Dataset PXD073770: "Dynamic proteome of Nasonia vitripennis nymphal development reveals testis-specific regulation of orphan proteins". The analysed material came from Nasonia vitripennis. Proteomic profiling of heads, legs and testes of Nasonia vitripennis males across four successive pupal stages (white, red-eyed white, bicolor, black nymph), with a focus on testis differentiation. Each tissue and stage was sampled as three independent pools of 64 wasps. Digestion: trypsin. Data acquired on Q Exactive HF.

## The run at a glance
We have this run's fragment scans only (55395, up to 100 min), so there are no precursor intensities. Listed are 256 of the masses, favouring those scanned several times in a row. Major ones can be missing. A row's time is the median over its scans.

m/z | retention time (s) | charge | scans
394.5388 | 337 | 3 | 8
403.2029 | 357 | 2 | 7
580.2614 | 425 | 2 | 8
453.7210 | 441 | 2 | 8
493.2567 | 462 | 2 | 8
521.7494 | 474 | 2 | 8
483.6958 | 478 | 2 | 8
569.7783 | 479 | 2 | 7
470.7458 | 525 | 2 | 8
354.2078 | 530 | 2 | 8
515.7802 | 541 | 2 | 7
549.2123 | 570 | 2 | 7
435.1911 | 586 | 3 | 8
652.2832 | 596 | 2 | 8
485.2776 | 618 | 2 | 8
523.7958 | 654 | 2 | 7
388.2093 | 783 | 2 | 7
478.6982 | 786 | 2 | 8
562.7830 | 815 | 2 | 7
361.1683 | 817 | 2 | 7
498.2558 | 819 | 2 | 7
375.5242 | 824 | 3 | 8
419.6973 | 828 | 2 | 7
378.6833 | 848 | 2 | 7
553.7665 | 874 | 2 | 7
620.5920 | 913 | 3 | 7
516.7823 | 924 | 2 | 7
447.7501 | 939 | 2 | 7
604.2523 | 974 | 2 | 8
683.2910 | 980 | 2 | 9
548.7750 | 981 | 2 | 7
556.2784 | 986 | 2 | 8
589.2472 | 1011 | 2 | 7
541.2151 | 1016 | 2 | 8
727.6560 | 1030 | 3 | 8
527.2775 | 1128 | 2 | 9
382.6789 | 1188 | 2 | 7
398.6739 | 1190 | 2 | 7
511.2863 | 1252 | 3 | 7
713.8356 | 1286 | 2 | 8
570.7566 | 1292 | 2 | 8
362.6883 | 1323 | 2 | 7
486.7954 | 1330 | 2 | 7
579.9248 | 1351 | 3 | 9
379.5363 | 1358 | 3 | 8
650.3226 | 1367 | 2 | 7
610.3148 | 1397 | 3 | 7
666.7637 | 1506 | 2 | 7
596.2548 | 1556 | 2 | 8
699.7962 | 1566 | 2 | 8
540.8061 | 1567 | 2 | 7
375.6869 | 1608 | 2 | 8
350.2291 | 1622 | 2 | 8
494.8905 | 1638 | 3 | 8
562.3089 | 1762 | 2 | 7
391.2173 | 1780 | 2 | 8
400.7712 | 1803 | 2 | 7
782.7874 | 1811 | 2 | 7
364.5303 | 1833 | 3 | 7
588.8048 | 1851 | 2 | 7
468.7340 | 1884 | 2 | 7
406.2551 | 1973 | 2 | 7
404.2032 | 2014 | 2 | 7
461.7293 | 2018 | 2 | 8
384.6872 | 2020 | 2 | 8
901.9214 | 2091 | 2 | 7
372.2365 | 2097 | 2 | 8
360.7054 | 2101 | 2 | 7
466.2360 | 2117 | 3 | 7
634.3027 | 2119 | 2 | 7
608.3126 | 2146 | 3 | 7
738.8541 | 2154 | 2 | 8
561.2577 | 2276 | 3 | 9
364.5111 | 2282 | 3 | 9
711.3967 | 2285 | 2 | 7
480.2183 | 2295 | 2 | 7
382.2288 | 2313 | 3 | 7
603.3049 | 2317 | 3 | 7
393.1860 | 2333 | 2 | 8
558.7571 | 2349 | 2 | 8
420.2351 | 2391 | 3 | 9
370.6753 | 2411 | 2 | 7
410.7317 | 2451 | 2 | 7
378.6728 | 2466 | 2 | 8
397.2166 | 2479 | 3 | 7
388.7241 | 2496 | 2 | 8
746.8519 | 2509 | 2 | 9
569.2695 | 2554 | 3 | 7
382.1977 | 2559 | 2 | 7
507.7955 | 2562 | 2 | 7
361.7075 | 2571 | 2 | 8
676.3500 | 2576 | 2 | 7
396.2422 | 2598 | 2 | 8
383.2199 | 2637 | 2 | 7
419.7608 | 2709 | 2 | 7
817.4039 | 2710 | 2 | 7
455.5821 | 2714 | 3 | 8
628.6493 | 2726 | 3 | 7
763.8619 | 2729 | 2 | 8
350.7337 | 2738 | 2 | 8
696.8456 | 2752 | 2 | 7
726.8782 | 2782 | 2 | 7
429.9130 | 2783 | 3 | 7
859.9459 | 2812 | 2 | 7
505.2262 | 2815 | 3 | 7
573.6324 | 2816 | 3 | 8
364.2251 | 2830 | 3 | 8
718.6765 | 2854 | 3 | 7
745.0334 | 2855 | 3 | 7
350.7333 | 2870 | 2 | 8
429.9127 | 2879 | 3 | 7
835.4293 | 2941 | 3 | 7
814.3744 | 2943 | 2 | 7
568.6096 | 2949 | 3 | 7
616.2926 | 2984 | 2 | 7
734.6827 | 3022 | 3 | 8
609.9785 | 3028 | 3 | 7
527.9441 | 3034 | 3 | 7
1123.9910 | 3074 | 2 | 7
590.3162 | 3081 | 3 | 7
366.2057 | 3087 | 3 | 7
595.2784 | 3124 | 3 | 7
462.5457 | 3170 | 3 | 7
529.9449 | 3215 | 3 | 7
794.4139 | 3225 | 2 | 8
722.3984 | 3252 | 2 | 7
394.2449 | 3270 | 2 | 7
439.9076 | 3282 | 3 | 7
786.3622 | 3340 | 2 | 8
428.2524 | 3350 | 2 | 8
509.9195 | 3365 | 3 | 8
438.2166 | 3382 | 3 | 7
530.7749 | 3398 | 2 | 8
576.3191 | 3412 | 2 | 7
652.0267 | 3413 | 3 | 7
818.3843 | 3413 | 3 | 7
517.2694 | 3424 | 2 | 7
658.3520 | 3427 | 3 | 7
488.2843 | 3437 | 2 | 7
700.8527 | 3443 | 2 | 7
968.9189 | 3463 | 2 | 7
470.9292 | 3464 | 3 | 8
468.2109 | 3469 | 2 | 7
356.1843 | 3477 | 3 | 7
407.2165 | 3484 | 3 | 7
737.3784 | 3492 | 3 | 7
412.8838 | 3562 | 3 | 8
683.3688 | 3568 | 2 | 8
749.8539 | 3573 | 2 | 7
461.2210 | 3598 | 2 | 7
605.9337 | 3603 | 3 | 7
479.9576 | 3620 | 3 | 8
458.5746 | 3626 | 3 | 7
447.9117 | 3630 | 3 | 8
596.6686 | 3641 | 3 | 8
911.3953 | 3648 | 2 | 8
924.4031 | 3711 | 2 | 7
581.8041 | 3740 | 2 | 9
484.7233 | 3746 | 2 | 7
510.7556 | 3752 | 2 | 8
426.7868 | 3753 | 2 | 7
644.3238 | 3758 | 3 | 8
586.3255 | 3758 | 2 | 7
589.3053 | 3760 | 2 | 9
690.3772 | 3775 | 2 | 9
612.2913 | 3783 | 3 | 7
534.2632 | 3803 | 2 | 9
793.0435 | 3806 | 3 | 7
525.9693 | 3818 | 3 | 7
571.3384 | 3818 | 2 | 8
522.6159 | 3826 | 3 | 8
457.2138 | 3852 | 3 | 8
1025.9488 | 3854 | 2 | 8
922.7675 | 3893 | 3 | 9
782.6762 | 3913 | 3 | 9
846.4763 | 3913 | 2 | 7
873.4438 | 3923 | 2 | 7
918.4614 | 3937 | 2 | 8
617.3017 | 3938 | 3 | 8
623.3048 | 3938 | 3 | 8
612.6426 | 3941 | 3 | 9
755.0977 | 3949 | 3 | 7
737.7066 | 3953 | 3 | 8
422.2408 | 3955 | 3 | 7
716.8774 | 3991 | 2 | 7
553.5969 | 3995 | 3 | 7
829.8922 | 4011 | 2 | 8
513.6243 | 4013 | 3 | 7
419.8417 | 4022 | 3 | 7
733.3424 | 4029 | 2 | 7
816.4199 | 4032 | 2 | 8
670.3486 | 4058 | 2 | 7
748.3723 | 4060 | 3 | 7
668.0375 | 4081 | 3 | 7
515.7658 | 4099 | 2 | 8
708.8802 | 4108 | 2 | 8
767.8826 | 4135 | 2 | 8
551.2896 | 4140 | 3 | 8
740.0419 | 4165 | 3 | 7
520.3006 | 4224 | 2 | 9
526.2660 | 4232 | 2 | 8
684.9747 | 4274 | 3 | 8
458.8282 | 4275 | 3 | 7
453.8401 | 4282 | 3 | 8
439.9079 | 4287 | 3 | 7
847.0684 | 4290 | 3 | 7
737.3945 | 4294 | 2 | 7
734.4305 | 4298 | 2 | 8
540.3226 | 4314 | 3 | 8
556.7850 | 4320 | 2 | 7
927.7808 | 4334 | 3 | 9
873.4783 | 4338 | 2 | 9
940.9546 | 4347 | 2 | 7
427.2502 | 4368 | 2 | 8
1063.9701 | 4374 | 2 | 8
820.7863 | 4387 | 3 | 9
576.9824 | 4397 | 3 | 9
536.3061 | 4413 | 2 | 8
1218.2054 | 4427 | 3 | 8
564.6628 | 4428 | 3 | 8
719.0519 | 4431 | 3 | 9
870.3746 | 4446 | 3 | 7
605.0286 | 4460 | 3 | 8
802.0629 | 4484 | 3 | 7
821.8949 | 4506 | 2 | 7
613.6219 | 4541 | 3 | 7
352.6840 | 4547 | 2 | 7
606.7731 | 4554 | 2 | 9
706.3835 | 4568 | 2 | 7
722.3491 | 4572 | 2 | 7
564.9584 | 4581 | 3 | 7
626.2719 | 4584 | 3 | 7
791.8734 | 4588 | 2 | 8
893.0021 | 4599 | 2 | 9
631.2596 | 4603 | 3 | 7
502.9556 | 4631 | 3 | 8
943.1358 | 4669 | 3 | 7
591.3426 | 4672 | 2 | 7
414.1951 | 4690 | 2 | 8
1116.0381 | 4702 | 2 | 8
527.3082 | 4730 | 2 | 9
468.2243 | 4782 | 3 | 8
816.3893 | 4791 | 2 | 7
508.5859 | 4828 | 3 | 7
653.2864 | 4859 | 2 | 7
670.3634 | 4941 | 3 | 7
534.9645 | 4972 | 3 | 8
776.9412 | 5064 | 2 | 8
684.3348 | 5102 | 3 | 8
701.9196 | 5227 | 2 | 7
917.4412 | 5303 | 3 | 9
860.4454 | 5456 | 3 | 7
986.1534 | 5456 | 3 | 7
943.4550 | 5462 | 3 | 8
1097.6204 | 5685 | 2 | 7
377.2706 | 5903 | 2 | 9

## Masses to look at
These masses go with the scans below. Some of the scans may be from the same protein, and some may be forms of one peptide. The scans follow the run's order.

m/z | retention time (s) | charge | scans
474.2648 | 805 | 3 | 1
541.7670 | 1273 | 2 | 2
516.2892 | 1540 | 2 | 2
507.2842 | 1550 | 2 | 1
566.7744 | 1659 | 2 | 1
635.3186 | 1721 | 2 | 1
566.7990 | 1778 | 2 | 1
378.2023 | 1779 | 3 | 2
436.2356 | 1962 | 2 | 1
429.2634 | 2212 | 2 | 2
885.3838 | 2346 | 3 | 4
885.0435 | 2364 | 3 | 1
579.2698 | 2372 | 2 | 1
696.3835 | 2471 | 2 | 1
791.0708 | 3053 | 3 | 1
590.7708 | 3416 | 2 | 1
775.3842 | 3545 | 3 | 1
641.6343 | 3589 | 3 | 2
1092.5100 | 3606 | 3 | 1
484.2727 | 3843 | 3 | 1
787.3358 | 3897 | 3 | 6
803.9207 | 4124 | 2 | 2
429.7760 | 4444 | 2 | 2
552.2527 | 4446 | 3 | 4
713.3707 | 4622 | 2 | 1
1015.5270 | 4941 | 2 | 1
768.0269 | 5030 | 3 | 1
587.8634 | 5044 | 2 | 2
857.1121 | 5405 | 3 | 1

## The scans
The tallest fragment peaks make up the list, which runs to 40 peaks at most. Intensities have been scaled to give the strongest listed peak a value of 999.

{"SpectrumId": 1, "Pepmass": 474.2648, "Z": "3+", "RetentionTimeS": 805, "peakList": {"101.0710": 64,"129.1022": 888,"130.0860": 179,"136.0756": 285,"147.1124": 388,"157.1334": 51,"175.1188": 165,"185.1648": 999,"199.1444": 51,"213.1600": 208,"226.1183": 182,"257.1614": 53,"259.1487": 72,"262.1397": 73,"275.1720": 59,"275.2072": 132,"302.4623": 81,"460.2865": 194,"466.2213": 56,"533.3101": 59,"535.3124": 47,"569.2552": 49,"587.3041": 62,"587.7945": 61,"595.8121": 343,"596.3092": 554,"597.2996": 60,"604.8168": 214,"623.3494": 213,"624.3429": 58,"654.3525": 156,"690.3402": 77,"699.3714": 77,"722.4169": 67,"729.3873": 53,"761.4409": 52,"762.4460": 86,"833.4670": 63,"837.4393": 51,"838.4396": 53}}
Best match: LVQDKDVYANKK
Probability correct: 99%
Source protein: Armadillo repeat-containing protein gudu (A0A7M7TB19)
Peak assignments:
- 185.1648: a_2
- 129.1022: y_1-18
- 596.3092: y_10-17^2
- 147.1124: y_1
- 595.8121: y_10-18^2
- 136.0756: Y immonium
- 604.8168: y_10^2
- 623.3494: y_5
- 213.1600: b_2
- 460.2865: y_4
- 130.0860: y_1-17
- 654.3525: y_11^2
- 275.2072: y_2
- 699.3714: b_6
- 722.4169: y_6
- 101.0710: Q immonium
- 838.4396: y_7 M+1
- 837.4393: y_7

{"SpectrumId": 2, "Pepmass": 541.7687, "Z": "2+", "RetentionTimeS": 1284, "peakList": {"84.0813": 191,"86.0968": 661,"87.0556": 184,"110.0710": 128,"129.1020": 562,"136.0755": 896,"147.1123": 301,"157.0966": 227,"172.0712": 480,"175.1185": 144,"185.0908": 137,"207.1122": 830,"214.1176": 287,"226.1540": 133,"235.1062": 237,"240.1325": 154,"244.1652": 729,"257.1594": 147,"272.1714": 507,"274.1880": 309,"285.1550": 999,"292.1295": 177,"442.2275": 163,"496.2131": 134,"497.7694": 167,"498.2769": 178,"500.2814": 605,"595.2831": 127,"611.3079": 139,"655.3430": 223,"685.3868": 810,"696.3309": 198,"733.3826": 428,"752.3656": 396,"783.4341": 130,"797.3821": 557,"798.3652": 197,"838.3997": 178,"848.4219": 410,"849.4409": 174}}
Best match: AYGYQPGAQK
Probability correct: 90%
Source protein: Galectin (100118196, A0A7M7M7W6)
Peak assignments:
- 136.0755: Y immonium
- 207.1122: a_2
- 500.2814: y_5
- 129.1020: y_1-18
- 848.4219: y_8
- 147.1123: y_1
- 235.1062: b_2
- 84.0813: K-17 immonium
- 292.1295: b_3
- 257.1594: y_2-18
- 611.3079: y_6-17

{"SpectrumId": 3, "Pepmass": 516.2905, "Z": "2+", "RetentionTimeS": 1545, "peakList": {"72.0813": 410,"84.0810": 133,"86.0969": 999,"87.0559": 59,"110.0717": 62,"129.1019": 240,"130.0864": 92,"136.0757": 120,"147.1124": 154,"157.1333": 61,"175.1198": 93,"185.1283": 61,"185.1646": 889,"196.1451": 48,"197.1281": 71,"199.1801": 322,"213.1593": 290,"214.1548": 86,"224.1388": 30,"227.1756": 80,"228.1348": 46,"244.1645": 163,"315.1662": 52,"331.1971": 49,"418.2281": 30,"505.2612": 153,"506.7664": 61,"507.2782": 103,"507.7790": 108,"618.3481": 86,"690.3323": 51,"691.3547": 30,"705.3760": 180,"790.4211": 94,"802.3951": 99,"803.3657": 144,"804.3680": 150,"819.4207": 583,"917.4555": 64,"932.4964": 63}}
Best match: VLNSLSSSPK
Probability correct: 99%
Source protein: Armadillo repeat-containing protein gudu (A0A7M7TB19)
Peak assignments:
- 86.0969: L/I immonium
- 185.1646: a_2
- 819.4207: y_8
- 72.0813: V immonium
- 213.1593: b_2
- 129.1019: y_1-18
- 705.3760: y_7
- 244.1645: y_2
- 147.1124: y_1
- 505.2612: y_5
- 84.0810: K-17 immonium
- 507.7790: parent-17^2
- 507.2782: parent-18^2
- 802.3951: y_8-17
- 130.0864: y_1-17
- 618.3481: y_6
- 932.4964: y_9
- 87.0559: N immonium
- 315.1662: LNS internal
- 331.1971: y_3
- 228.1348: LN internal
- 418.2281: y_4

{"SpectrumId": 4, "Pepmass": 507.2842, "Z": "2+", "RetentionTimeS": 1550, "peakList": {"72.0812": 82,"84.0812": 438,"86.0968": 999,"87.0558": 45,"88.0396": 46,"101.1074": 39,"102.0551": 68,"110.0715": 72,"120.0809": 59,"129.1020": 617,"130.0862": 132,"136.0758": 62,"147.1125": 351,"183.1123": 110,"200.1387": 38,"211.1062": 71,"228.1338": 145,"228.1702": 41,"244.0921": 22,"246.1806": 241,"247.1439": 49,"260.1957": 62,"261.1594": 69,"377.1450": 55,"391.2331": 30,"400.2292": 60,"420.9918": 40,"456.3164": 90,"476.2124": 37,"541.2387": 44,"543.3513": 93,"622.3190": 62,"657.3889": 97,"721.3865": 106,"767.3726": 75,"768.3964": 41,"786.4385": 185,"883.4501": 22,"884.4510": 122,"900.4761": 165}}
Best match: INENSPVIK
Probability correct: 99%
Source protein: Translin-associated protein X (A0A7M7GDN6)
Peak assignments:
- 86.0968: L/I immonium
- 129.1020: y_1-18
- 84.0812: K-17 immonium
- 147.1125: y_1
- 786.4385: y_7
- 900.4761: y_8
- 228.1338: b_2
- 130.0862: y_1-17
- 657.3889: y_6
- 543.3513: y_5
- 456.3164: y_4
- 72.0812: V immonium
- 211.1062: b_2-17
- 102.0551: E immonium
- 260.1957: y_2
- 87.0558: N immonium
- 101.1074: K immonium
- 200.1387: a_2
- 244.0921: NE internal
- 883.4501: y_8-17
Probably mixed in: KYVFNDVK (2+, m/z 506.78): y_2 246.1806, b_3 391.2331, y_5 622.3190, y_6 721.3865, b_6 767.3726, y_7 884.4510

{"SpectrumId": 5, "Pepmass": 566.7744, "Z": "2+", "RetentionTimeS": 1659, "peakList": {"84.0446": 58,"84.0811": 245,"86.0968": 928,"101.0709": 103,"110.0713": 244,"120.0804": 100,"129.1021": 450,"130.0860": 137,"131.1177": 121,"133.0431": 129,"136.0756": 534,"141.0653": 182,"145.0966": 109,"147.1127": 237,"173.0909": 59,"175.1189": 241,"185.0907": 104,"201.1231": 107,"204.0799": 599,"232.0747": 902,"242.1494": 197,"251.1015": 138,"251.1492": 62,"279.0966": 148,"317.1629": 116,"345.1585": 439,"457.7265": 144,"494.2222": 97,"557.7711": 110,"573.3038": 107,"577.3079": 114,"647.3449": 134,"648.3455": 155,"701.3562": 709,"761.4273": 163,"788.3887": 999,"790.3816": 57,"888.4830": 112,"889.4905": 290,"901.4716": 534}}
Best match: C(+57.02)AISPENVSR
Probability correct: 90%
Source protein: Armadillo repeat-containing protein gudu (A0A7M7TB19)
Peak assignments:
- 788.3887: y_7
- 86.0968: L/I immonium
- 232.0747: b_2
- 701.3562: y_6
- 204.0799: a_2
- 901.4716: y_8
- 345.1585: b_3
- 175.1189: y_1
- 133.0431: a_1
- 317.1629: a_3
- 557.7711: parent-18^2
- 201.1231: IS internal
- 185.0907: SP internal
- 84.0446: E-18 immonium

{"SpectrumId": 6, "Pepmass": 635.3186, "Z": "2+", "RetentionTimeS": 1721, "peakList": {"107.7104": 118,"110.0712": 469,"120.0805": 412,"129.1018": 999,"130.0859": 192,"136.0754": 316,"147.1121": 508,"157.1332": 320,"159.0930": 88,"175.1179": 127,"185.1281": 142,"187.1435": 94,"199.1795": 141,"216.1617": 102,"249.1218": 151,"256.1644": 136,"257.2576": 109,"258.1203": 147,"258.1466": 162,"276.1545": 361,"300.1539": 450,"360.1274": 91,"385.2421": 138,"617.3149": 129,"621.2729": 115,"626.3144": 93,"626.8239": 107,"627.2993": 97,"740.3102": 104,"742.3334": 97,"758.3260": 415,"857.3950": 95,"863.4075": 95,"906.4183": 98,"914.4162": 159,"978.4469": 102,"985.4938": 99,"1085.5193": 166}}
Best match: LADLVHTEDEK
Probability correct: 99%
Source protein: Armadillo repeat-containing protein gudu (A0A7M7TB19)
Peak assignments:
- 129.1018: y_1-18
- 147.1121: y_1
- 110.0712: H immonium
- 300.1539: b_3
- 758.3260: y_6
- 276.1545: y_2
- 157.1332: a_2
- 130.0859: y_1-17
- 1085.5193: y_9
- 258.1466: y_2-18
- 185.1281: b_2
- 621.2729: y_5
- 740.3102: y_6-18
- 857.3950: y_7
- 626.3144: parent-18^2

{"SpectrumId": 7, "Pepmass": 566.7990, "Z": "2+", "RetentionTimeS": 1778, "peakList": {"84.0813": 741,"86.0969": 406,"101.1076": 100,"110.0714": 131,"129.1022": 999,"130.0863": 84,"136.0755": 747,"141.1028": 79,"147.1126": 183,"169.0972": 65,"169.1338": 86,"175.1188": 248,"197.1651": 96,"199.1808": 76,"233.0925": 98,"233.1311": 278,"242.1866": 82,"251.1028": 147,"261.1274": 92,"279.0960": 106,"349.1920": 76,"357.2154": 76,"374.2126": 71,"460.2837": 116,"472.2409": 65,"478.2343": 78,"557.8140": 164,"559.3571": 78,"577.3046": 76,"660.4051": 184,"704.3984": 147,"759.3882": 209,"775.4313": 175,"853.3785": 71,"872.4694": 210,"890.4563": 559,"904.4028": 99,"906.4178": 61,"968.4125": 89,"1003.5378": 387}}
Best match: M(+15.99)IIGYQVHR
Probability correct: 90%
Source protein: eIF-4F 25 kDa subunit (A0A7M7PZS1)
Peak assignments:
- 136.0755: Y immonium
- 86.0969: L/I immonium
- 233.1311: a_2
- 175.1188: y_1
- 872.4694: y_7
- 759.3882: y_6
- 110.0714: H immonium
- 261.1274: b_2
- 374.2126: b_3
Probably mixed in: YDEM(+15.99)VEAMK (2+, m/z 566.24): y_1 147.1126, b_2 279.0960, y_3 349.1920, y_4 478.2343, y_5 577.3046, y_7 853.3785

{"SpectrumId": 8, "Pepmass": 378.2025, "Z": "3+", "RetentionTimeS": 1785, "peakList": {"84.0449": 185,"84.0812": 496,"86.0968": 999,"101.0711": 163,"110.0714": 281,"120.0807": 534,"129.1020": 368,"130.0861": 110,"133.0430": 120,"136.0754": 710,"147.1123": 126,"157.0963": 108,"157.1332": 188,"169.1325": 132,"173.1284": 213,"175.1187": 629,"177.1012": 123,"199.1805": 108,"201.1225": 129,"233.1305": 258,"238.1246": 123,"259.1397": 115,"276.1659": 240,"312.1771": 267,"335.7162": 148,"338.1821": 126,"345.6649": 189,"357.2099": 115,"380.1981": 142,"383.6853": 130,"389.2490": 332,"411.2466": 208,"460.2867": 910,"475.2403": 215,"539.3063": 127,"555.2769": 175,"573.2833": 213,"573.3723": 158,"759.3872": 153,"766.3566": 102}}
Best match: M(+15.99)IIGYQVHR
Probability correct: 99%
Source protein: eIF-4F 25 kDa subunit (A0A7M7PZS1)
Peak assignments:
- 86.0968: L/I immonium
- 136.0754: Y immonium
- 175.1187: y_1
- 110.0714: H immonium
- 312.1771: y_2
- 233.1305: a_2
- 411.2466: y_3
- 84.0449: Q-17 immonium
- 101.0711: Q immonium
- 759.3872: y_6
- 380.1981: y_6^2
- 539.3063: y_4
Probably mixed in: KLDDTVAITR (3+, m/z 377.88): y_2 276.1659, b_3 357.2099, y_3 389.2490, y_4 460.2867, b_5 573.2833

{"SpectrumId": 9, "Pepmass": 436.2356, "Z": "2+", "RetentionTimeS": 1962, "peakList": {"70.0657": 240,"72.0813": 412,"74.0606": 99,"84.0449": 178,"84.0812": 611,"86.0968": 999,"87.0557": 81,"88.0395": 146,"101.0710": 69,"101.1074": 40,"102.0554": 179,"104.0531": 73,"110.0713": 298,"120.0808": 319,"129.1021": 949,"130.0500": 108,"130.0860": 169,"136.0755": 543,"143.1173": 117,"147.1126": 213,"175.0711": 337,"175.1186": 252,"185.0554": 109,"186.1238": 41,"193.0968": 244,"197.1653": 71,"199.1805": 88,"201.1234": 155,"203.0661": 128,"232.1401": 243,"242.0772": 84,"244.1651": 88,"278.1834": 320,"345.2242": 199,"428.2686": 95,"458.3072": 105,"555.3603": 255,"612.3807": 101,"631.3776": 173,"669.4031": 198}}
Best match: DSGGPLIGR
Probability correct: 99%
Source protein: chymotrypsin (100118901, A0A7M6UVW8)
Peak assignments:
- 86.0968: L/I immonium
- 175.0711: a_2
- 278.1834: y_5^2
- 555.3603: y_5
- 175.1186: y_1
- 232.1401: y_2
- 70.0657: P immonium
- 345.2242: y_3
- 669.4031: y_7
- 88.0395: a_1
- 203.0661: b_2
- 185.0554: b_2-18
- 458.3072: y_4
- 612.3807: y_6
- 242.0772: b_3-18

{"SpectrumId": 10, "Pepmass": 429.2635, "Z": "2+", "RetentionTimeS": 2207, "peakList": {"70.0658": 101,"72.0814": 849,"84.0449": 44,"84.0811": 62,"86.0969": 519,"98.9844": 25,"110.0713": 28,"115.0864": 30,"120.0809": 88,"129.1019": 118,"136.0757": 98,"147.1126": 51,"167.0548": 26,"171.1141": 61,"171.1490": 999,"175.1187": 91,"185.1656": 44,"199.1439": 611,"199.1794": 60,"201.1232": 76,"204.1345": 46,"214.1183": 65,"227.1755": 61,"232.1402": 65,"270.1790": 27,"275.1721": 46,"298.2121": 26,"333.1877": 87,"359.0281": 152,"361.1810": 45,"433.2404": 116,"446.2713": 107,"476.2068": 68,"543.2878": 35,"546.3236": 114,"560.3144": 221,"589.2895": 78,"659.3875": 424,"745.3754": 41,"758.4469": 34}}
Best match: VVVNLTGR
Probability correct: 99%
Source protein: 40S ribosomal protein S15a (100113931, A0A7M7G8K0)
Peak assignments:
- 171.1490: a_2
- 72.0814: V immonium
- 199.1439: b_2
- 86.0969: L/I immonium
- 659.3875: y_6
- 560.3144: y_5
- 446.2713: y_4
- 175.1187: y_1
- 333.1877: y_3
- 214.1183: VN internal
- 232.1402: y_2
- 543.2878: y_5-17
- 758.4469: y_7
- 298.2121: b_3

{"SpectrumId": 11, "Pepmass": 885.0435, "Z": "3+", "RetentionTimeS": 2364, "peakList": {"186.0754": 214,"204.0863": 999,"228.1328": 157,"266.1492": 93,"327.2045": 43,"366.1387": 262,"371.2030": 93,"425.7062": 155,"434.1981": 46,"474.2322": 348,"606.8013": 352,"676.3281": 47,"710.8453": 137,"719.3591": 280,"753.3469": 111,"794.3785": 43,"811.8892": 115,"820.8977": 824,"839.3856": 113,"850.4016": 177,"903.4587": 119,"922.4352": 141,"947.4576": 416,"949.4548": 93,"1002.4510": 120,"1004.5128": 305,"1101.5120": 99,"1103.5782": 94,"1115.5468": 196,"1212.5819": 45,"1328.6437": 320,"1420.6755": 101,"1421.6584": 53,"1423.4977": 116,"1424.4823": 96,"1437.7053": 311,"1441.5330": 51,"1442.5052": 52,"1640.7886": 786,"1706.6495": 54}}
Best match: YDDDDNSGHYATSPPAPPPSSYGSR
Probability correct: 60%
Source protein: Galectin (100118196, A0A7M7M7W6), if the peptide is right
Peak assignments:
- 947.4576: y_9
- 606.8013: y_12^2
- 474.2322: y_9^2
- 1115.5468: y_11
- 850.4016: y_8
- 425.7062: y_8^2
- 1423.4977: b_13-18
- 753.3469: y_7
- 1424.4823: b_13-17
- 949.4548: y_19-18^2
- 266.1492: PPA internal
- 1706.6495: b_16
- 1212.5819: y_12

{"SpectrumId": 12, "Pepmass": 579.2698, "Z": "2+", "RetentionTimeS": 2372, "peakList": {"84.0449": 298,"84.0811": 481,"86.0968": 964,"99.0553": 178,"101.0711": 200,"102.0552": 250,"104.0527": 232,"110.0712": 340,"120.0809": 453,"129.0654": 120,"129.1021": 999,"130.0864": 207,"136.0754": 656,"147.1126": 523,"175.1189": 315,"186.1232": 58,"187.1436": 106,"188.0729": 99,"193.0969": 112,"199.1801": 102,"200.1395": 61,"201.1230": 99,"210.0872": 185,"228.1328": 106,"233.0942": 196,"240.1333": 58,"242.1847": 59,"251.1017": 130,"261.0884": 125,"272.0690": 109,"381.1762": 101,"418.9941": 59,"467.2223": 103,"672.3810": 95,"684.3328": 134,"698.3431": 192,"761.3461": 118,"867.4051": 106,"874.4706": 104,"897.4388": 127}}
Best match: MENVC(+57.02)YTIK
Probability correct: 90%
Source protein: Translin-associated protein X (A0A7M7GDN6)
Peak assignments:
- 129.1021: y_1-18
- 86.0968: L/I immonium
- 136.0754: Y immonium
- 147.1126: y_1
- 84.0811: K-17 immonium
- 84.0449: E-18 immonium
- 102.0552: E immonium
- 104.0527: M immonium
- 130.0864: y_1-17
- 233.0942: a_2
- 684.3328: y_5
- 897.4388: y_7
- 261.0884: b_2
- 242.1847: y_2-18

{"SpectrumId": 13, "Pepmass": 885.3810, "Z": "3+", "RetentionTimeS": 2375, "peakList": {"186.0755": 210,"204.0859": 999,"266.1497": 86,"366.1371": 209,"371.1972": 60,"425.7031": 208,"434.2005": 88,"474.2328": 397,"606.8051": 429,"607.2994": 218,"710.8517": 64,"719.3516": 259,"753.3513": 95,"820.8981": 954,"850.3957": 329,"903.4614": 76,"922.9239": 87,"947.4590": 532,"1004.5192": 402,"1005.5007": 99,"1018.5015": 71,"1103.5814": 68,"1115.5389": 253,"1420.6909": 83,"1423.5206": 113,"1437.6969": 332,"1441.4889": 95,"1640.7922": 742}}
Best match: YDDDDNSGHYATSPPAPPPSSYGSR at M+1
Probability correct: 90%
Source protein: Galectin (100118196, A0A7M7M7W6)
Peak assignments:
- 947.4590: y_9
- 606.8051: y_12^2
- 474.2328: y_9^2
- 850.3957: y_8
- 1115.5389: y_11
- 425.7031: y_8^2
- 1423.5206: b_13-18
- 1441.4889: b_13
- 753.3513: y_7
- 266.1497: PPA internal
- 1018.5015: y_10

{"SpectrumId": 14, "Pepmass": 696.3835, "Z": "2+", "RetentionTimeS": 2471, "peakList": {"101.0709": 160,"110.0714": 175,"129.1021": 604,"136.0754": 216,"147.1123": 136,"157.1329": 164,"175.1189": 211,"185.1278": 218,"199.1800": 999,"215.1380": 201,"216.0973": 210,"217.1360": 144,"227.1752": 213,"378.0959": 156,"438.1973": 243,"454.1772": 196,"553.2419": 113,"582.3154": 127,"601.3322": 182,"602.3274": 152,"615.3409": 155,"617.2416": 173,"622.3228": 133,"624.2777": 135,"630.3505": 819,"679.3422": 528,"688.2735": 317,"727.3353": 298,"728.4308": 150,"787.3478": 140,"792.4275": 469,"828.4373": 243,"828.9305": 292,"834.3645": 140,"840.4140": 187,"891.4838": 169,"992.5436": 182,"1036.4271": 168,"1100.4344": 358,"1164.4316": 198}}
Best match: LASQTVLGAGTM(+15.99)VK
Probability correct: 99%
Source protein: Pyrroline-5-carboxylate reductase (P5CR, A0A7M7QA56)
Peak assignments:
- 129.1021: y_1-18
- 679.3422: y_7
- 792.4275: y_8
- 185.1278: b_2
- 992.5436: y_10
- 891.4838: y_9
- 157.1329: a_2
- 101.0709: Q immonium
- 615.3409: y_7-64
- 728.4308: y_8-64
- 147.1123: y_1
- 622.3228: y_6
- 582.3154: b_6-18
Probably mixed in: LIDDM(+15.99)VAYC(+57.02)M(+15.99)K (2+, m/z 695.81): b_2 227.1752, y_3 454.1772, y_4 617.2416, y_5 688.2735, y_6 787.3478, y_9 1164.4316

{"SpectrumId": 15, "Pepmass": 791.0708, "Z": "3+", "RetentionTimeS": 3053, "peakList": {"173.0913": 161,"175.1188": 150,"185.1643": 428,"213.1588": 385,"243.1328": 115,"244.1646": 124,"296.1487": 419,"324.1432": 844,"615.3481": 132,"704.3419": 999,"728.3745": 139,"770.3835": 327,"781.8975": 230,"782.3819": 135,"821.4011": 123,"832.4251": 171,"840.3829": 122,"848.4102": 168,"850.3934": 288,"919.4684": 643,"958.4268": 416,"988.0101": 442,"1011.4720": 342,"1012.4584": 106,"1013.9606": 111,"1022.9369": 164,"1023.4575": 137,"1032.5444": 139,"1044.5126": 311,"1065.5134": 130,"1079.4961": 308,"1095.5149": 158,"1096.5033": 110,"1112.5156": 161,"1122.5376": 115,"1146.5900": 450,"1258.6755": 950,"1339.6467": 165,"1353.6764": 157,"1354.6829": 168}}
Best match: KLEESFNYTINISKPTETEK
Probability correct: 90%
Source protein: Translin-associated protein X (A0A7M7GDN6)
Peak assignments:
- 704.3419: y_6
- 919.4684: y_8
- 1146.5900: y_10
- 1011.4720: b_8
- 770.3835: b_13^2
- 848.4102: b_7
- 1339.6467: b_11
- 1112.5156: b_9
- 1032.5444: y_9
- 1065.5134: y_18^2

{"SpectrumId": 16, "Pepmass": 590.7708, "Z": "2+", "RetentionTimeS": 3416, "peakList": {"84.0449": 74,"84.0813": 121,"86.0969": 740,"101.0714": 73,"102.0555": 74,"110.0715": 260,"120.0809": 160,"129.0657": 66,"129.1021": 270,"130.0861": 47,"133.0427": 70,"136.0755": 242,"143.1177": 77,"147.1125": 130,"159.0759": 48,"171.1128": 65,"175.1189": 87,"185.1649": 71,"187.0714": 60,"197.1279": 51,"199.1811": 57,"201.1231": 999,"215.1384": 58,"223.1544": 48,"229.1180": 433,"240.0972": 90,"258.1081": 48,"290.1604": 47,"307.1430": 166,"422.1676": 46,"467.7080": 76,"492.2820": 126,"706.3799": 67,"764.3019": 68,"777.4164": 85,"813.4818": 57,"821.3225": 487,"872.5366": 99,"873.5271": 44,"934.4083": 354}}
Best match: unknown

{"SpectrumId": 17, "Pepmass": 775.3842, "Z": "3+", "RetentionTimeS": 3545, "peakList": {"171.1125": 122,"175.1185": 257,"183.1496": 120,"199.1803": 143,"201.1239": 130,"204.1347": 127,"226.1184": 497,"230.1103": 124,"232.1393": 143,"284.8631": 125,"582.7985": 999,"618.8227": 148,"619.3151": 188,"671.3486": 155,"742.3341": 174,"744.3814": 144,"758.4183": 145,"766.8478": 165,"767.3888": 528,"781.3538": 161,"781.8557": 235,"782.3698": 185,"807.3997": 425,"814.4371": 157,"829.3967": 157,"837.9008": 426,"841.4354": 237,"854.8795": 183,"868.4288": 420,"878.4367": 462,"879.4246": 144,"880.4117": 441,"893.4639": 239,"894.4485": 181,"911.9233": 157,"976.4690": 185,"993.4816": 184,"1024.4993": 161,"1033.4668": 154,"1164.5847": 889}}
Best match: TDKIAVWTGDAGTQASVM(+15.99)EIGR at M+2
Probability correct: 80%
Not ruled out: TDKIAVWTGDAGTQ(+0.98)ASVM(+15.99)EIGR at M+1 [5%]
A deamidated peptide is hard to tell from a heavier isotope of the unmodified one.
Source protein: eIF-4F 25 kDa subunit (A0A7M7PZS1)
Peak assignments under the best match:
- 878.4367: y_8
- 807.3997: y_7
- 175.1185: y_1
- 814.4371: b_7
- 232.1393: y_2
- 230.1103: AGT internal

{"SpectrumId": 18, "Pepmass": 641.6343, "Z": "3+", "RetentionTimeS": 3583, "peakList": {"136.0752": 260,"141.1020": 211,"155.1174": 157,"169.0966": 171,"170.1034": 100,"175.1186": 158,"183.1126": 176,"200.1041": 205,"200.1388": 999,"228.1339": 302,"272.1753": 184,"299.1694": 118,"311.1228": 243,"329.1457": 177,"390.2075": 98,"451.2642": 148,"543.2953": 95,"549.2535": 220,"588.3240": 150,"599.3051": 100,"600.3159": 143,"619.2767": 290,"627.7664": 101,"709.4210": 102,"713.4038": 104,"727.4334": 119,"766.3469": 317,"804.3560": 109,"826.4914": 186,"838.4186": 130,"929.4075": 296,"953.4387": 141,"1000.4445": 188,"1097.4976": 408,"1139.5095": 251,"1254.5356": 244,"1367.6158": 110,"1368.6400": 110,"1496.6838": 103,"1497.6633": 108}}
Best match: NIAQELDGEDSYHYLR
Probability correct: 99%
Source protein: Translin-associated protein X (A0A7M7GDN6)
Peak assignments:
- 200.1388: a_2
- 228.1339: b_2
- 136.0752: Y immonium
- 1139.5095: y_9
- 1254.5356: y_10
- 200.1041: AQ internal
- 329.1457: AQE internal
- 175.1186: y_1
- 588.3240: y_4
- 451.2642: y_3
- 953.4387: y_7
- 838.4186: y_6
- 299.1694: b_3
- 1367.6158: y_11
- 804.3560: y_13-17^2
- 627.7664: y_10^2
Probably mixed in: VKDAVITVPAYFNDSQR (3+, m/z 641.67): y_3 390.2075, y_5 619.2767, b_7 727.4334, y_6 766.3469, y_7 929.4075, y_8 1000.4445, y_9 1097.4976

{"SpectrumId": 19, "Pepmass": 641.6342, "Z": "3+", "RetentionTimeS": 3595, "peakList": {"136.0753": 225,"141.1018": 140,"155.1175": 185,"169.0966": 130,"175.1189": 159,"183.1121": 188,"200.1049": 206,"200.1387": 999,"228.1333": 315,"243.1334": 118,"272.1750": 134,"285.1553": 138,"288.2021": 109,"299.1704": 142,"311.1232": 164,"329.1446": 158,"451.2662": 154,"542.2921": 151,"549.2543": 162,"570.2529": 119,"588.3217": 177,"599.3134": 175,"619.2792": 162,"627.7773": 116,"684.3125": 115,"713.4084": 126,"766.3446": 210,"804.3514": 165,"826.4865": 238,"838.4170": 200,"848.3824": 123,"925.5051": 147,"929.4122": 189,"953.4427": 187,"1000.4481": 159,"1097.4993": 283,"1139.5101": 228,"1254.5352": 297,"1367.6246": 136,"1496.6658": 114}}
Same precursor as scan 18 and at about the same time. The peaks in common include scan 18's y_3, y_4, y_6, y_7, y_9, y_10, y_10^2 and y_11.
Best match: NIAQELDGEDSYHYLR
Probability correct: 99%
Source protein: Translin-associated protein X (A0A7M7GDN6)
Peak assignments:
- 200.1387: a_2
- 228.1333: b_2
- 1254.5352: y_10
- 1139.5101: y_9
- 136.0753: Y immonium
- 838.4170: y_6
- 953.4427: y_7
- 588.3217: y_4
- 804.3514: y_13-17^2
- 175.1189: y_1
- 329.1446: AQE internal
- 451.2662: y_3
- 299.1704: b_3
- 1367.6246: y_11
- 848.3824: y_14^2
- 570.2529: y_9^2
- 243.1334: EL internal
- 627.7773: y_10^2
- 684.3125: y_11^2
- 1496.6658: y_12
- 288.2021: y_2
Probably mixed in: VKDAVITVPAYFNDSQR (3+, m/z 641.67): y_5 619.2792, y_6 766.3446, y_7 929.4122, y_8 1000.4481, y_9 1097.4993

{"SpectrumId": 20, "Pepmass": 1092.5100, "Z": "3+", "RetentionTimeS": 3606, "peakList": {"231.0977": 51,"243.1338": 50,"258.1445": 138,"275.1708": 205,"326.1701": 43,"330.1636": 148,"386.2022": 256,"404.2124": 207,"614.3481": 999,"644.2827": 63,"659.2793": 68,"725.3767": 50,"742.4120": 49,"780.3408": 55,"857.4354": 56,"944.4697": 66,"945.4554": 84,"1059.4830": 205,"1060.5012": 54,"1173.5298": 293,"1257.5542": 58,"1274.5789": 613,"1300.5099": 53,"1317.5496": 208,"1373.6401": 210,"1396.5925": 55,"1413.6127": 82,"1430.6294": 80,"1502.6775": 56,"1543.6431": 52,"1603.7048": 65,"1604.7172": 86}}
Best match: TVEANESDQTNQIEITEVTNDSDQPIEQK
Probability correct: 99%
Source protein: Translin-associated protein X (A0A7M7GDN6)
Peak assignments:
- 614.3481: y_5
- 1274.5789: y_11
- 1173.5298: y_10
- 386.2022: y_3-18
- 1373.6401: y_12
- 1317.5496: b_12
- 404.2124: y_3
- 275.1708: y_2
- 1059.4830: y_9
- 330.1636: b_3
- 258.1445: y_2-17
- 1604.7172: y_14 M+1
- 1413.6127: b_13-17
- 1430.6294: b_13
- 944.4697: y_8
- 1603.7048: y_14
- 644.2827: b_6
- 1257.5542: y_11-17
- 1502.6775: y_13
- 857.4354: y_7
- 1300.5099: b_12-17
- 231.0977: TE internal
- 725.3767: y_6-17
- 243.1338: IE internal
- 742.4120: y_6

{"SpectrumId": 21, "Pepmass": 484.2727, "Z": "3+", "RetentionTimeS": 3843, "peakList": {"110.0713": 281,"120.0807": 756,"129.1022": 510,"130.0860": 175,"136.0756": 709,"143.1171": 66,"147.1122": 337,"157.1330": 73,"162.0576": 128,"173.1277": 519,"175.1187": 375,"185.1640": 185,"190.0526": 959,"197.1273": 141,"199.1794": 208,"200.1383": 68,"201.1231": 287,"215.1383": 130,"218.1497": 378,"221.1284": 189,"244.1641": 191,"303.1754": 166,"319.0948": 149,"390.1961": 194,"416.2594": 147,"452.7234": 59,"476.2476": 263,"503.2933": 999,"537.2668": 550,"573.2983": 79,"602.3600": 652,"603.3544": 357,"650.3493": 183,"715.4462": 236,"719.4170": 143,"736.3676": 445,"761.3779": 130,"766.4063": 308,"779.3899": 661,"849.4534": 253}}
Best match: KAEFPYLVSLQR
Probability correct: 99%
Source protein: chymotrypsin (100118901, A0A7M6UVW8)
Peak assignments:
- 503.2933: y_4
- 120.0807: F immonium
- 136.0756: Y immonium
- 602.3600: y_5
- 173.1277: SL-28 internal
- 736.3676: b_6
- 175.1187: y_1
- 201.1231: SL internal
- 476.2476: b_4
- 849.4534: b_7
- 715.4462: y_6
- 303.1754: y_2
- 416.2594: y_3
- 573.2983: b_5
- 200.1383: b_2

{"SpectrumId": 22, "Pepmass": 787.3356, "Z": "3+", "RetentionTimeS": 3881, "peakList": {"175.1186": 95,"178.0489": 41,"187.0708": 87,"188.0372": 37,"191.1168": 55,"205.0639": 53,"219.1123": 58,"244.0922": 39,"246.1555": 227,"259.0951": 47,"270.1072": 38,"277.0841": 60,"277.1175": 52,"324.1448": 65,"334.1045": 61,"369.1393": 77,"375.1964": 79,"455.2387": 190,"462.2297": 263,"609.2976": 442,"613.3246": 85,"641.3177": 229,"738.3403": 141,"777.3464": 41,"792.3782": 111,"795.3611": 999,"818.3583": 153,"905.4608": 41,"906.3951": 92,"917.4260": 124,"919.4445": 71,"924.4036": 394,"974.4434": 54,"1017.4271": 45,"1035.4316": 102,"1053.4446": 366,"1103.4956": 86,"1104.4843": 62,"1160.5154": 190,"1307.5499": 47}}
Best match: no peptide assigned

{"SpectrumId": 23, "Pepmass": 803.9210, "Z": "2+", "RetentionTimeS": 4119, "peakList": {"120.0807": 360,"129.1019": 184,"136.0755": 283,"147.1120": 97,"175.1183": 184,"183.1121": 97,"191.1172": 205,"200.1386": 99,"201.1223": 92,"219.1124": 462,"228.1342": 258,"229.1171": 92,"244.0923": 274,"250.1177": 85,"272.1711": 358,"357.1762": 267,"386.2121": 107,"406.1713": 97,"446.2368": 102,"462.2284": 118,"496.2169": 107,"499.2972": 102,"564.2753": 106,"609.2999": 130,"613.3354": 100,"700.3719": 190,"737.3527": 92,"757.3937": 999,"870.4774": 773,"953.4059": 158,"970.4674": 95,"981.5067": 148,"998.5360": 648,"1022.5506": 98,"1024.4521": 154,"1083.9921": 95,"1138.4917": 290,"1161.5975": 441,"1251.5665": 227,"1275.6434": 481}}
Best match: FAINYQLGSNLNPR
Probability correct: 99%
Source protein: Galectin (100118196, A0A7M7M7W6)
Peak assignments:
- 757.3937: y_7
- 870.4774: y_8
- 998.5360: y_9
- 1275.6434: y_11
- 219.1124: b_2
- 1161.5975: y_10
- 120.0807: F immonium
- 272.1711: y_2
- 136.0755: Y immonium
- 228.1342: IN internal
- 191.1172: a_2
- 700.3719: y_6
- 175.1183: y_1
- 981.5067: y_9-17
- 609.2999: b_5
- 386.2121: y_3
- 499.2972: y_4
- 446.2368: b_4
- 613.3354: y_5
- 200.1386: IN-28 internal
- 406.1713: NYQ internal
- 737.3527: b_6

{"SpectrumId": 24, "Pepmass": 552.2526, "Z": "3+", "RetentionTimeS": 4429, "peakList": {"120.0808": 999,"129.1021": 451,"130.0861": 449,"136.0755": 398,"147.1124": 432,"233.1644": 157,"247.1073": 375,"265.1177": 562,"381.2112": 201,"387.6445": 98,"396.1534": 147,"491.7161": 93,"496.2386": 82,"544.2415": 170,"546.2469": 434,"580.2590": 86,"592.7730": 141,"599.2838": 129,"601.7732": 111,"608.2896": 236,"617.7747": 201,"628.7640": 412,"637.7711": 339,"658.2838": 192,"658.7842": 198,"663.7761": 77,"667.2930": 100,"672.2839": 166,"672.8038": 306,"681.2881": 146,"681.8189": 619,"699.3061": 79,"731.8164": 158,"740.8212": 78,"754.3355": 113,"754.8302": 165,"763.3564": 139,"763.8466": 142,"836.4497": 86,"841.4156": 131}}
Best match: not identified

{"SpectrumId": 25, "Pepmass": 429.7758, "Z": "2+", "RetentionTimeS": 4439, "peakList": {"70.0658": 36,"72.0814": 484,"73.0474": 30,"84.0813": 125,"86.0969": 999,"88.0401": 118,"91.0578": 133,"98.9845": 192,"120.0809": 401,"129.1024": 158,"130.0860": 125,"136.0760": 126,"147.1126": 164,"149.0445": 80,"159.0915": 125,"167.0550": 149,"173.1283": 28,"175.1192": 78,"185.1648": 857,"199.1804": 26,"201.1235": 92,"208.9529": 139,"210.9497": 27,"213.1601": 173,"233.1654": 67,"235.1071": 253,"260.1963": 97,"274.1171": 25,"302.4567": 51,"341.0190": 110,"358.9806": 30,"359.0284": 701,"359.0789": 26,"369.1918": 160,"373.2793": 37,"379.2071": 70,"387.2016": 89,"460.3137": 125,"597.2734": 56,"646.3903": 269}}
Best match: LVWSLLK
Probability correct: 99%
Source protein: Armadillo repeat-containing protein gudu (A0A7M7TB19)
Peak assignments:
- 86.0969: L/I immonium
- 185.1648: a_2
- 72.0814: V immonium
- 646.3903: y_5
- 213.1601: b_2
- 147.1126: y_1
- 369.1918: WSL-18 internal
- 129.1024: y_1-18
- 159.0915: W immonium
- 460.3137: y_4
- 84.0813: K-17 immonium
- 130.0860: y_1-17
- 260.1963: y_2
- 201.1235: SL internal
- 387.2016: WSL internal
- 373.2793: y_3
- 173.1283: SL-28 internal
- 274.1171: WS internal

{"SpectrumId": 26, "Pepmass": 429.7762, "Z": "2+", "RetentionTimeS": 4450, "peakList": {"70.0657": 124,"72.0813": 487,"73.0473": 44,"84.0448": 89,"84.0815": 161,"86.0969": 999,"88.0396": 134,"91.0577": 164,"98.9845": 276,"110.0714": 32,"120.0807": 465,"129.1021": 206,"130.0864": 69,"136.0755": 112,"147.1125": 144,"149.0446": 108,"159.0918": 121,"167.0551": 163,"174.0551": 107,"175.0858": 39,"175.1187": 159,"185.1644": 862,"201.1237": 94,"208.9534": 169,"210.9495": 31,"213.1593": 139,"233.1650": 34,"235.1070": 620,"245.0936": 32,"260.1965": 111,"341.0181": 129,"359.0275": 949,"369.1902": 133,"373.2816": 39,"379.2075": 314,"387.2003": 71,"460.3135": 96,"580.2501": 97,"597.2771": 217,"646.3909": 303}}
Same precursor as scan 25 and at about the same time. The peaks in common include scan 25's b_2, y_1, y_2, y_3, y_4 and y_5.
Best match: LVWSLLK
Probability correct: 99%
Source protein: Armadillo repeat-containing protein gudu (A0A7M7TB19)
Peak assignments:
- 86.0969: L/I immonium
- 185.1644: a_2
- 72.0813: V immonium
- 646.3909: y_5
- 129.1021: y_1-18
- 84.0815: K-17 immonium
- 147.1125: y_1
- 213.1593: b_2
- 369.1902: WSL-18 internal
- 159.0918: W immonium
- 260.1965: y_2
- 460.3135: y_4
- 387.2003: WSL internal
- 130.0864: y_1-17
- 373.2816: y_3

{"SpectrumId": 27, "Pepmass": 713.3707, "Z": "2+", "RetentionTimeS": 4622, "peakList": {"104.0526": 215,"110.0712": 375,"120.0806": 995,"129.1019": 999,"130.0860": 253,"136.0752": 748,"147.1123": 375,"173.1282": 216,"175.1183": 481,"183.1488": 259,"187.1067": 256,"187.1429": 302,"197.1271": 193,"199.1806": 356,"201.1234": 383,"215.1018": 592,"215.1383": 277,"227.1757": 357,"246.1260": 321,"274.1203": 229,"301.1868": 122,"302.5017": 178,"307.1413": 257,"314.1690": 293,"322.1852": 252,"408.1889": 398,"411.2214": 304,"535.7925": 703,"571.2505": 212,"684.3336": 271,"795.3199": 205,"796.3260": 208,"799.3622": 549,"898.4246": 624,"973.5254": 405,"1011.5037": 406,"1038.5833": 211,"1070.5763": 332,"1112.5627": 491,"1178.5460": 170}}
Best match: VDVTLVDLYTC(+57.02)K
Probability correct: 99%
Source protein: chymotrypsin (100118901, A0A7M6UVW8)
Peak assignments:
- 129.1019: y_1-18
- 136.0752: Y immonium
- 898.4246: y_7
- 215.1018: b_2
- 799.3622: y_6
- 1112.5627: y_9
- 1011.5037: y_8
- 408.1889: y_3
- 147.1123: y_1
- 314.1690: b_3
- 684.3336: y_5
- 307.1413: y_2
- 187.1067: a_2
- 130.0860: y_1-17
- 571.2505: y_4

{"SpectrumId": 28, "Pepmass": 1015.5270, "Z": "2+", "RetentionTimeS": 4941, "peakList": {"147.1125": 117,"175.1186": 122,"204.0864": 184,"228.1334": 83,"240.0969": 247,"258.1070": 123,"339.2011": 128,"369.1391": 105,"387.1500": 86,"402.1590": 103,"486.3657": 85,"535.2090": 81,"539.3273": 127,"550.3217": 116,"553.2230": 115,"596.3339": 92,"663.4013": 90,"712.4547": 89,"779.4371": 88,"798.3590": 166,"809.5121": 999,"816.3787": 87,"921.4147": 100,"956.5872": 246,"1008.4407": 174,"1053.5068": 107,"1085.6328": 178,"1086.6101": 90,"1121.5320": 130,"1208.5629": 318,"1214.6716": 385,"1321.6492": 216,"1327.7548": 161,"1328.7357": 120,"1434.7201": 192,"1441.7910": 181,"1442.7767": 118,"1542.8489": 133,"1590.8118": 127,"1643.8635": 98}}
Best match: EQETTNLEEFPPELLIK
Probability correct: 90%
Source protein: eIF-4F 25 kDa subunit (A0A7M7PZS1)
Peak assignments:
- 809.5121: y_7
- 1214.6716: y_10
- 240.0969: b_2-18
- 956.5872: y_8
- 1441.7910: y_12
- 1085.6328: y_9
- 798.3590: b_7-18
- 1327.7548: y_11
- 1542.8489: y_13
- 258.1070: b_2
- 147.1125: y_1
- 550.3217: PPELL internal
- 369.1391: b_3-18
- 1643.8635: y_14
- 712.4547: y_6
- 816.3787: b_7
- 387.1500: b_3
- 486.3657: y_4
- 228.1334: NL internal

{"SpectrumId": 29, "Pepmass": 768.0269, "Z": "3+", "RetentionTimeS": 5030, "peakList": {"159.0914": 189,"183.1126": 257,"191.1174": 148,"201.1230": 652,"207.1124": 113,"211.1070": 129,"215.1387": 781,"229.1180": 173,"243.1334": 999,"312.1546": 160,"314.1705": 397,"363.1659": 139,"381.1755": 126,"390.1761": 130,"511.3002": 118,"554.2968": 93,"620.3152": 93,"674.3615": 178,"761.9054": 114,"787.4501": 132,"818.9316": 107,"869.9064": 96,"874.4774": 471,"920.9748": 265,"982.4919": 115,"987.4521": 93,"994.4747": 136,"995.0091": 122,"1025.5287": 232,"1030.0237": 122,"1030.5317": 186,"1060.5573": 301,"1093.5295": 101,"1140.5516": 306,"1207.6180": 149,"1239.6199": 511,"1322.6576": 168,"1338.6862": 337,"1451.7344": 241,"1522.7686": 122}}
Best match: EVTSFDTAEDFWSLYNHIK
Probability correct: 99%
Source protein: eIF-4F 25 kDa subunit (A0A7M7PZS1)
Peak assignments:
- 201.1230: a_2
- 874.4774: y_7
- 1060.5573: y_8
- 159.0914: W immonium
- 674.3615: y_5
- 229.1180: b_2
- 1322.6576: y_10
- 312.1546: b_3-18
- 1207.6180: y_9
- 787.4501: y_6
- 211.1070: b_2-18
- 511.3002: y_4
- 869.9064: y_14^2
Probably mixed in: LEAFGFNALVVDGHDVEELVK (3+, m/z 767.73): b_2 243.1334, b_3 314.1705, y_9 1025.5287, y_10 1140.5516, y_11 1239.6199, y_12 1338.6862

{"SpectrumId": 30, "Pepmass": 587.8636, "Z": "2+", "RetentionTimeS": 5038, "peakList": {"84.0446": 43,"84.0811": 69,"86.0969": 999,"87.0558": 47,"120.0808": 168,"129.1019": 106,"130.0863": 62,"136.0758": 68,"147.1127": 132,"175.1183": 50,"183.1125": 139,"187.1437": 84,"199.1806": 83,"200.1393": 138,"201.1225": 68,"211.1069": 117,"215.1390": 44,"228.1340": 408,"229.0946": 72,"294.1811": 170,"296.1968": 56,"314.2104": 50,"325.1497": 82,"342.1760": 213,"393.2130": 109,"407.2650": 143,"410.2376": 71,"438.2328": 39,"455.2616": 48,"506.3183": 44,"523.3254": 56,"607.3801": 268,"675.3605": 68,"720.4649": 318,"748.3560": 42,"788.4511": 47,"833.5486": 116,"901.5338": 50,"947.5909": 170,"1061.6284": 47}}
Best match: LNNLITVLFK
Probability correct: 99%
Source protein: Translin-associated protein X (A0A7M7GDN6)
Peak assignments:
- 86.0969: L/I immonium
- 228.1340: b_2
- 720.4649: y_6
- 607.3801: y_5
- 342.1760: b_3
- 294.1811: y_2
- 947.5909: y_8
- 120.0808: F immonium
- 407.2650: y_3
- 183.1125: TV-18 internal
- 200.1393: a_2
- 147.1127: y_1
- 211.1069: b_2-17
- 833.5486: y_7
- 129.1019: y_1-18
- 187.1437: IT-28 internal
- 325.1497: b_3-17
- 229.0946: NN internal
- 84.0811: K-17 immonium
- 201.1225: TV internal
- 130.0863: y_1-17
- 455.2616: b_4
- 1061.6284: y_9
- 87.0558: N immonium
- 215.1390: IT internal
- 438.2328: b_4-17

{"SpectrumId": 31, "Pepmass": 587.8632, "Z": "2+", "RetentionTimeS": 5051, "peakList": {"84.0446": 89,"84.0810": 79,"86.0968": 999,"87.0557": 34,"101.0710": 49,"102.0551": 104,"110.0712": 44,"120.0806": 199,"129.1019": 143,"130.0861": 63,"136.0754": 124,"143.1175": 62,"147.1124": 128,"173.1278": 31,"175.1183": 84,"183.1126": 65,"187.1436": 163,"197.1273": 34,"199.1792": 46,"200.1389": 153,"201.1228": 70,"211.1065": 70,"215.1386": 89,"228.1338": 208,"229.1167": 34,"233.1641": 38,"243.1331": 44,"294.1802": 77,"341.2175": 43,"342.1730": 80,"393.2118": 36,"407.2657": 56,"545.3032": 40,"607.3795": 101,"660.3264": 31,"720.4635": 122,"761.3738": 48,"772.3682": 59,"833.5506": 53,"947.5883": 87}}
Same precursor as scan 30 and at about the same time. Shared peaks include scan 30's b_3, y_1, y_2, y_3, y_5, y_6, y_7 and y_8.
Best match: LNNLITVLFK
Probability correct: 99%
Source protein: Translin-associated protein X (A0A7M7GDN6)
Peak assignments:
- 86.0968: L/I immonium
- 228.1338: b_2
- 120.0806: F immonium
- 187.1436: IT-28 internal
- 200.1389: a_2
- 129.1019: y_1-18
- 147.1124: y_1
- 720.4635: y_6
- 607.3795: y_5
- 215.1386: IT internal
- 947.5883: y_8
- 342.1730: b_3
- 84.0810: K-17 immonium
- 294.1802: y_2
- 211.1065: b_2-17
- 201.1228: TV internal
- 183.1126: TV-18 internal
- 130.0861: y_1-17
- 407.2657: y_3
- 833.5506: y_7
- 341.2175: NLI internal
- 87.0557: N immonium
- 197.1273: IT-18 internal
- 173.1278: TV-28 internal

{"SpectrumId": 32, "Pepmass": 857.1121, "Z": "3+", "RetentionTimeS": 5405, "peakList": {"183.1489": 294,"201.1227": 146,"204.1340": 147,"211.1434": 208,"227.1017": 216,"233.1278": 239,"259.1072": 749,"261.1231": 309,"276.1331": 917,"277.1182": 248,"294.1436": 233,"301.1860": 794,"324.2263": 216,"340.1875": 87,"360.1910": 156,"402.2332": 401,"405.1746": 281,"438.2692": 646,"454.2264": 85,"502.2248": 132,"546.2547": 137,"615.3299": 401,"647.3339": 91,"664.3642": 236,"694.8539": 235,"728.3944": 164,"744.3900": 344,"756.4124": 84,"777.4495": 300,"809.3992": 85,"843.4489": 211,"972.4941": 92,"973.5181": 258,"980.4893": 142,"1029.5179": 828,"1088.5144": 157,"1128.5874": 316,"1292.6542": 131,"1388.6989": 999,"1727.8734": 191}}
Best match: (+42.01)-SFQPILNPELPYVGEVEGGVTPGK
Probability correct: 99%
Source protein: Galectin (100118196, A0A7M7M7W6)
Peak assignments:
- 1388.6989: y_14
- 276.1331: FQ internal
- 1029.5179: y_11
- 301.1860: y_3
- 259.1072: b_2-18
- 438.2692: PILN internal
- 402.2332: y_4
- 744.3900: y_8
- 1128.5874: y_12
- 261.1231: PY internal
- 183.1489: PI-28 internal
- 405.1746: b_3
- 277.1182: b_2
- 233.1278: PY-28 internal
- 664.3642: PILNPE internal
- 694.8539: y_14^2
- 227.1017: PE internal
- 324.2263: PIL internal
- 843.4489: y_9
- 211.1434: PI internal
- 1727.8734: y_17
- 728.3944: b_6
- 360.1910: PYV internal
- 204.1340: y_2
- 201.1227: VT internal
- 546.2547: PYVGE internal
- 502.2248: b_4
- 972.4941: y_10
- 340.1875: PEL internal
- 454.2264: LNPE internal

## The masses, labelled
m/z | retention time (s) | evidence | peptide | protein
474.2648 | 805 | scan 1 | LVQDKDVYANKK | Armadillo repeat-containing protein gudu (A0A7M7TB19)
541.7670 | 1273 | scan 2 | AYGYQPGAQK | Galectin (A0A7M7M7W6)
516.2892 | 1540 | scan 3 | VLNSLSSSPK | Armadillo repeat-containing protein gudu (A0A7M7TB19)
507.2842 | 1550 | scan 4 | INENSPVIK | Translin-associated protein X (A0A7M7GDN6)
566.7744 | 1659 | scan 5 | C(+57.02)AISPENVSR | Armadillo repeat-containing protein gudu (A0A7M7TB19)
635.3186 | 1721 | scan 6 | LADLVHTEDEK | Armadillo repeat-containing protein gudu (A0A7M7TB19)
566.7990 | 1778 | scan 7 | M(+15.99)IIGYQVHR | eIF-4F 25 kDa subunit (A0A7M7PZS1)
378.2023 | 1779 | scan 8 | M(+15.99)IIGYQVHR | eIF-4F 25 kDa subunit (A0A7M7PZS1)
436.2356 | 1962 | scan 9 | DSGGPLIGR | chymotrypsin (A0A7M6UVW8)
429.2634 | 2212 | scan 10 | VVVNLTGR | 40S ribosomal protein S15a (A0A7M7G8K0)
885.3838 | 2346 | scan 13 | YDDDDNSGHYATSPPAPPPSSYGSR at M+1 | Galectin (A0A7M7M7W6)
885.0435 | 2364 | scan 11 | YDDDDNSGHYATSPPAPPPSSYGSR (uncertain) | Galectin (A0A7M7M7W6), if the peptide is right
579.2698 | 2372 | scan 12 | MENVC(+57.02)YTIK | Translin-associated protein X (A0A7M7GDN6)
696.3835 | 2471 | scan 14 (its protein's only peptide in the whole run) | LASQTVLGAGTM(+15.99)VK | P5CR (rests on one peptide)
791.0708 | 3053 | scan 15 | KLEESFNYTINISKPTETEK | Translin-associated protein X (A0A7M7GDN6)
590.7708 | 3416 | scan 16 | not assigned | -
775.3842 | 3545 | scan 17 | TDKIAVWTGDAGTQASVM(+15.99)EIGR at M+2 (uncertain) | eIF-4F 25 kDa subunit (A0A7M7PZS1)
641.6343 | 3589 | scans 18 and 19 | NIAQELDGEDSYHYLR | Translin-associated protein X (A0A7M7GDN6)
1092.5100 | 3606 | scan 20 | TVEANESDQTNQIEITEVTNDSDQPIEQK | Translin-associated protein X (A0A7M7GDN6)
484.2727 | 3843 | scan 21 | KAEFPYLVSLQR | chymotrypsin (A0A7M6UVW8)
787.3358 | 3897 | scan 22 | not assigned | -
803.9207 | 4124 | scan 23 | FAINYQLGSNLNPR | Galectin (A0A7M7M7W6)
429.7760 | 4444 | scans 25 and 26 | LVWSLLK | Armadillo repeat-containing protein gudu (A0A7M7TB19)
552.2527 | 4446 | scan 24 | not assigned | -
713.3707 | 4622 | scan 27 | VDVTLVDLYTC(+57.02)K | chymotrypsin (A0A7M6UVW8)
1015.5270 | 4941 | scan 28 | EQETTNLEEFPPELLIK | eIF-4F 25 kDa subunit (A0A7M7PZS1)
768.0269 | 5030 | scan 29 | EVTSFDTAEDFWSLYNHIK | eIF-4F 25 kDa subunit (A0A7M7PZS1)
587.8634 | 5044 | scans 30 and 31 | LNNLITVLFK | Translin-associated protein X (A0A7M7GDN6)
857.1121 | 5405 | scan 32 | (+42.01)-SFQPILNPELPYVGEVEGGVTPGK | Galectin (A0A7M7M7W6)

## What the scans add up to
- Scans 1, 3, 5, 6, 25 and 26: 5 peptides of Armadillo repeat-containing protein gudu (A0A7M7TB19). These scans cover residues 252-261, 386-397, 409-418, 514-520 and 599-609 of its 693 residues.
- Scans 2, 13, 23 and 32: 4 peptides of Galectin (100118196, A0A7M7M7W6). These scans cover residues 2-25, 40-53, 203-212 and 417-441 of its 483 residues. Scan 11 may belong here too.
- Scans 4, 12, 15, 18, 19, 20, 30 and 31: 6 peptides of Translin-associated protein X (A0A7M7GDN6). These scans cover residues 38-46, 103-128, 157-176, 180-208 and 285-293 of its 326 residues.
- Scans 7, 8, 17, 28 and 29: 4 peptides of eIF-4F 25 kDa subunit (A0A7M7PZS1). These scans cover residues 16-32, 58-76, 156-177 and 189-197 of its 213 residues.
- Scans 9, 21 and 27: 3 peptides of chymotrypsin (100118901, A0A7M6UVW8). These scans cover residues 35-46, 175-186 and 218-226 of its 272 residues.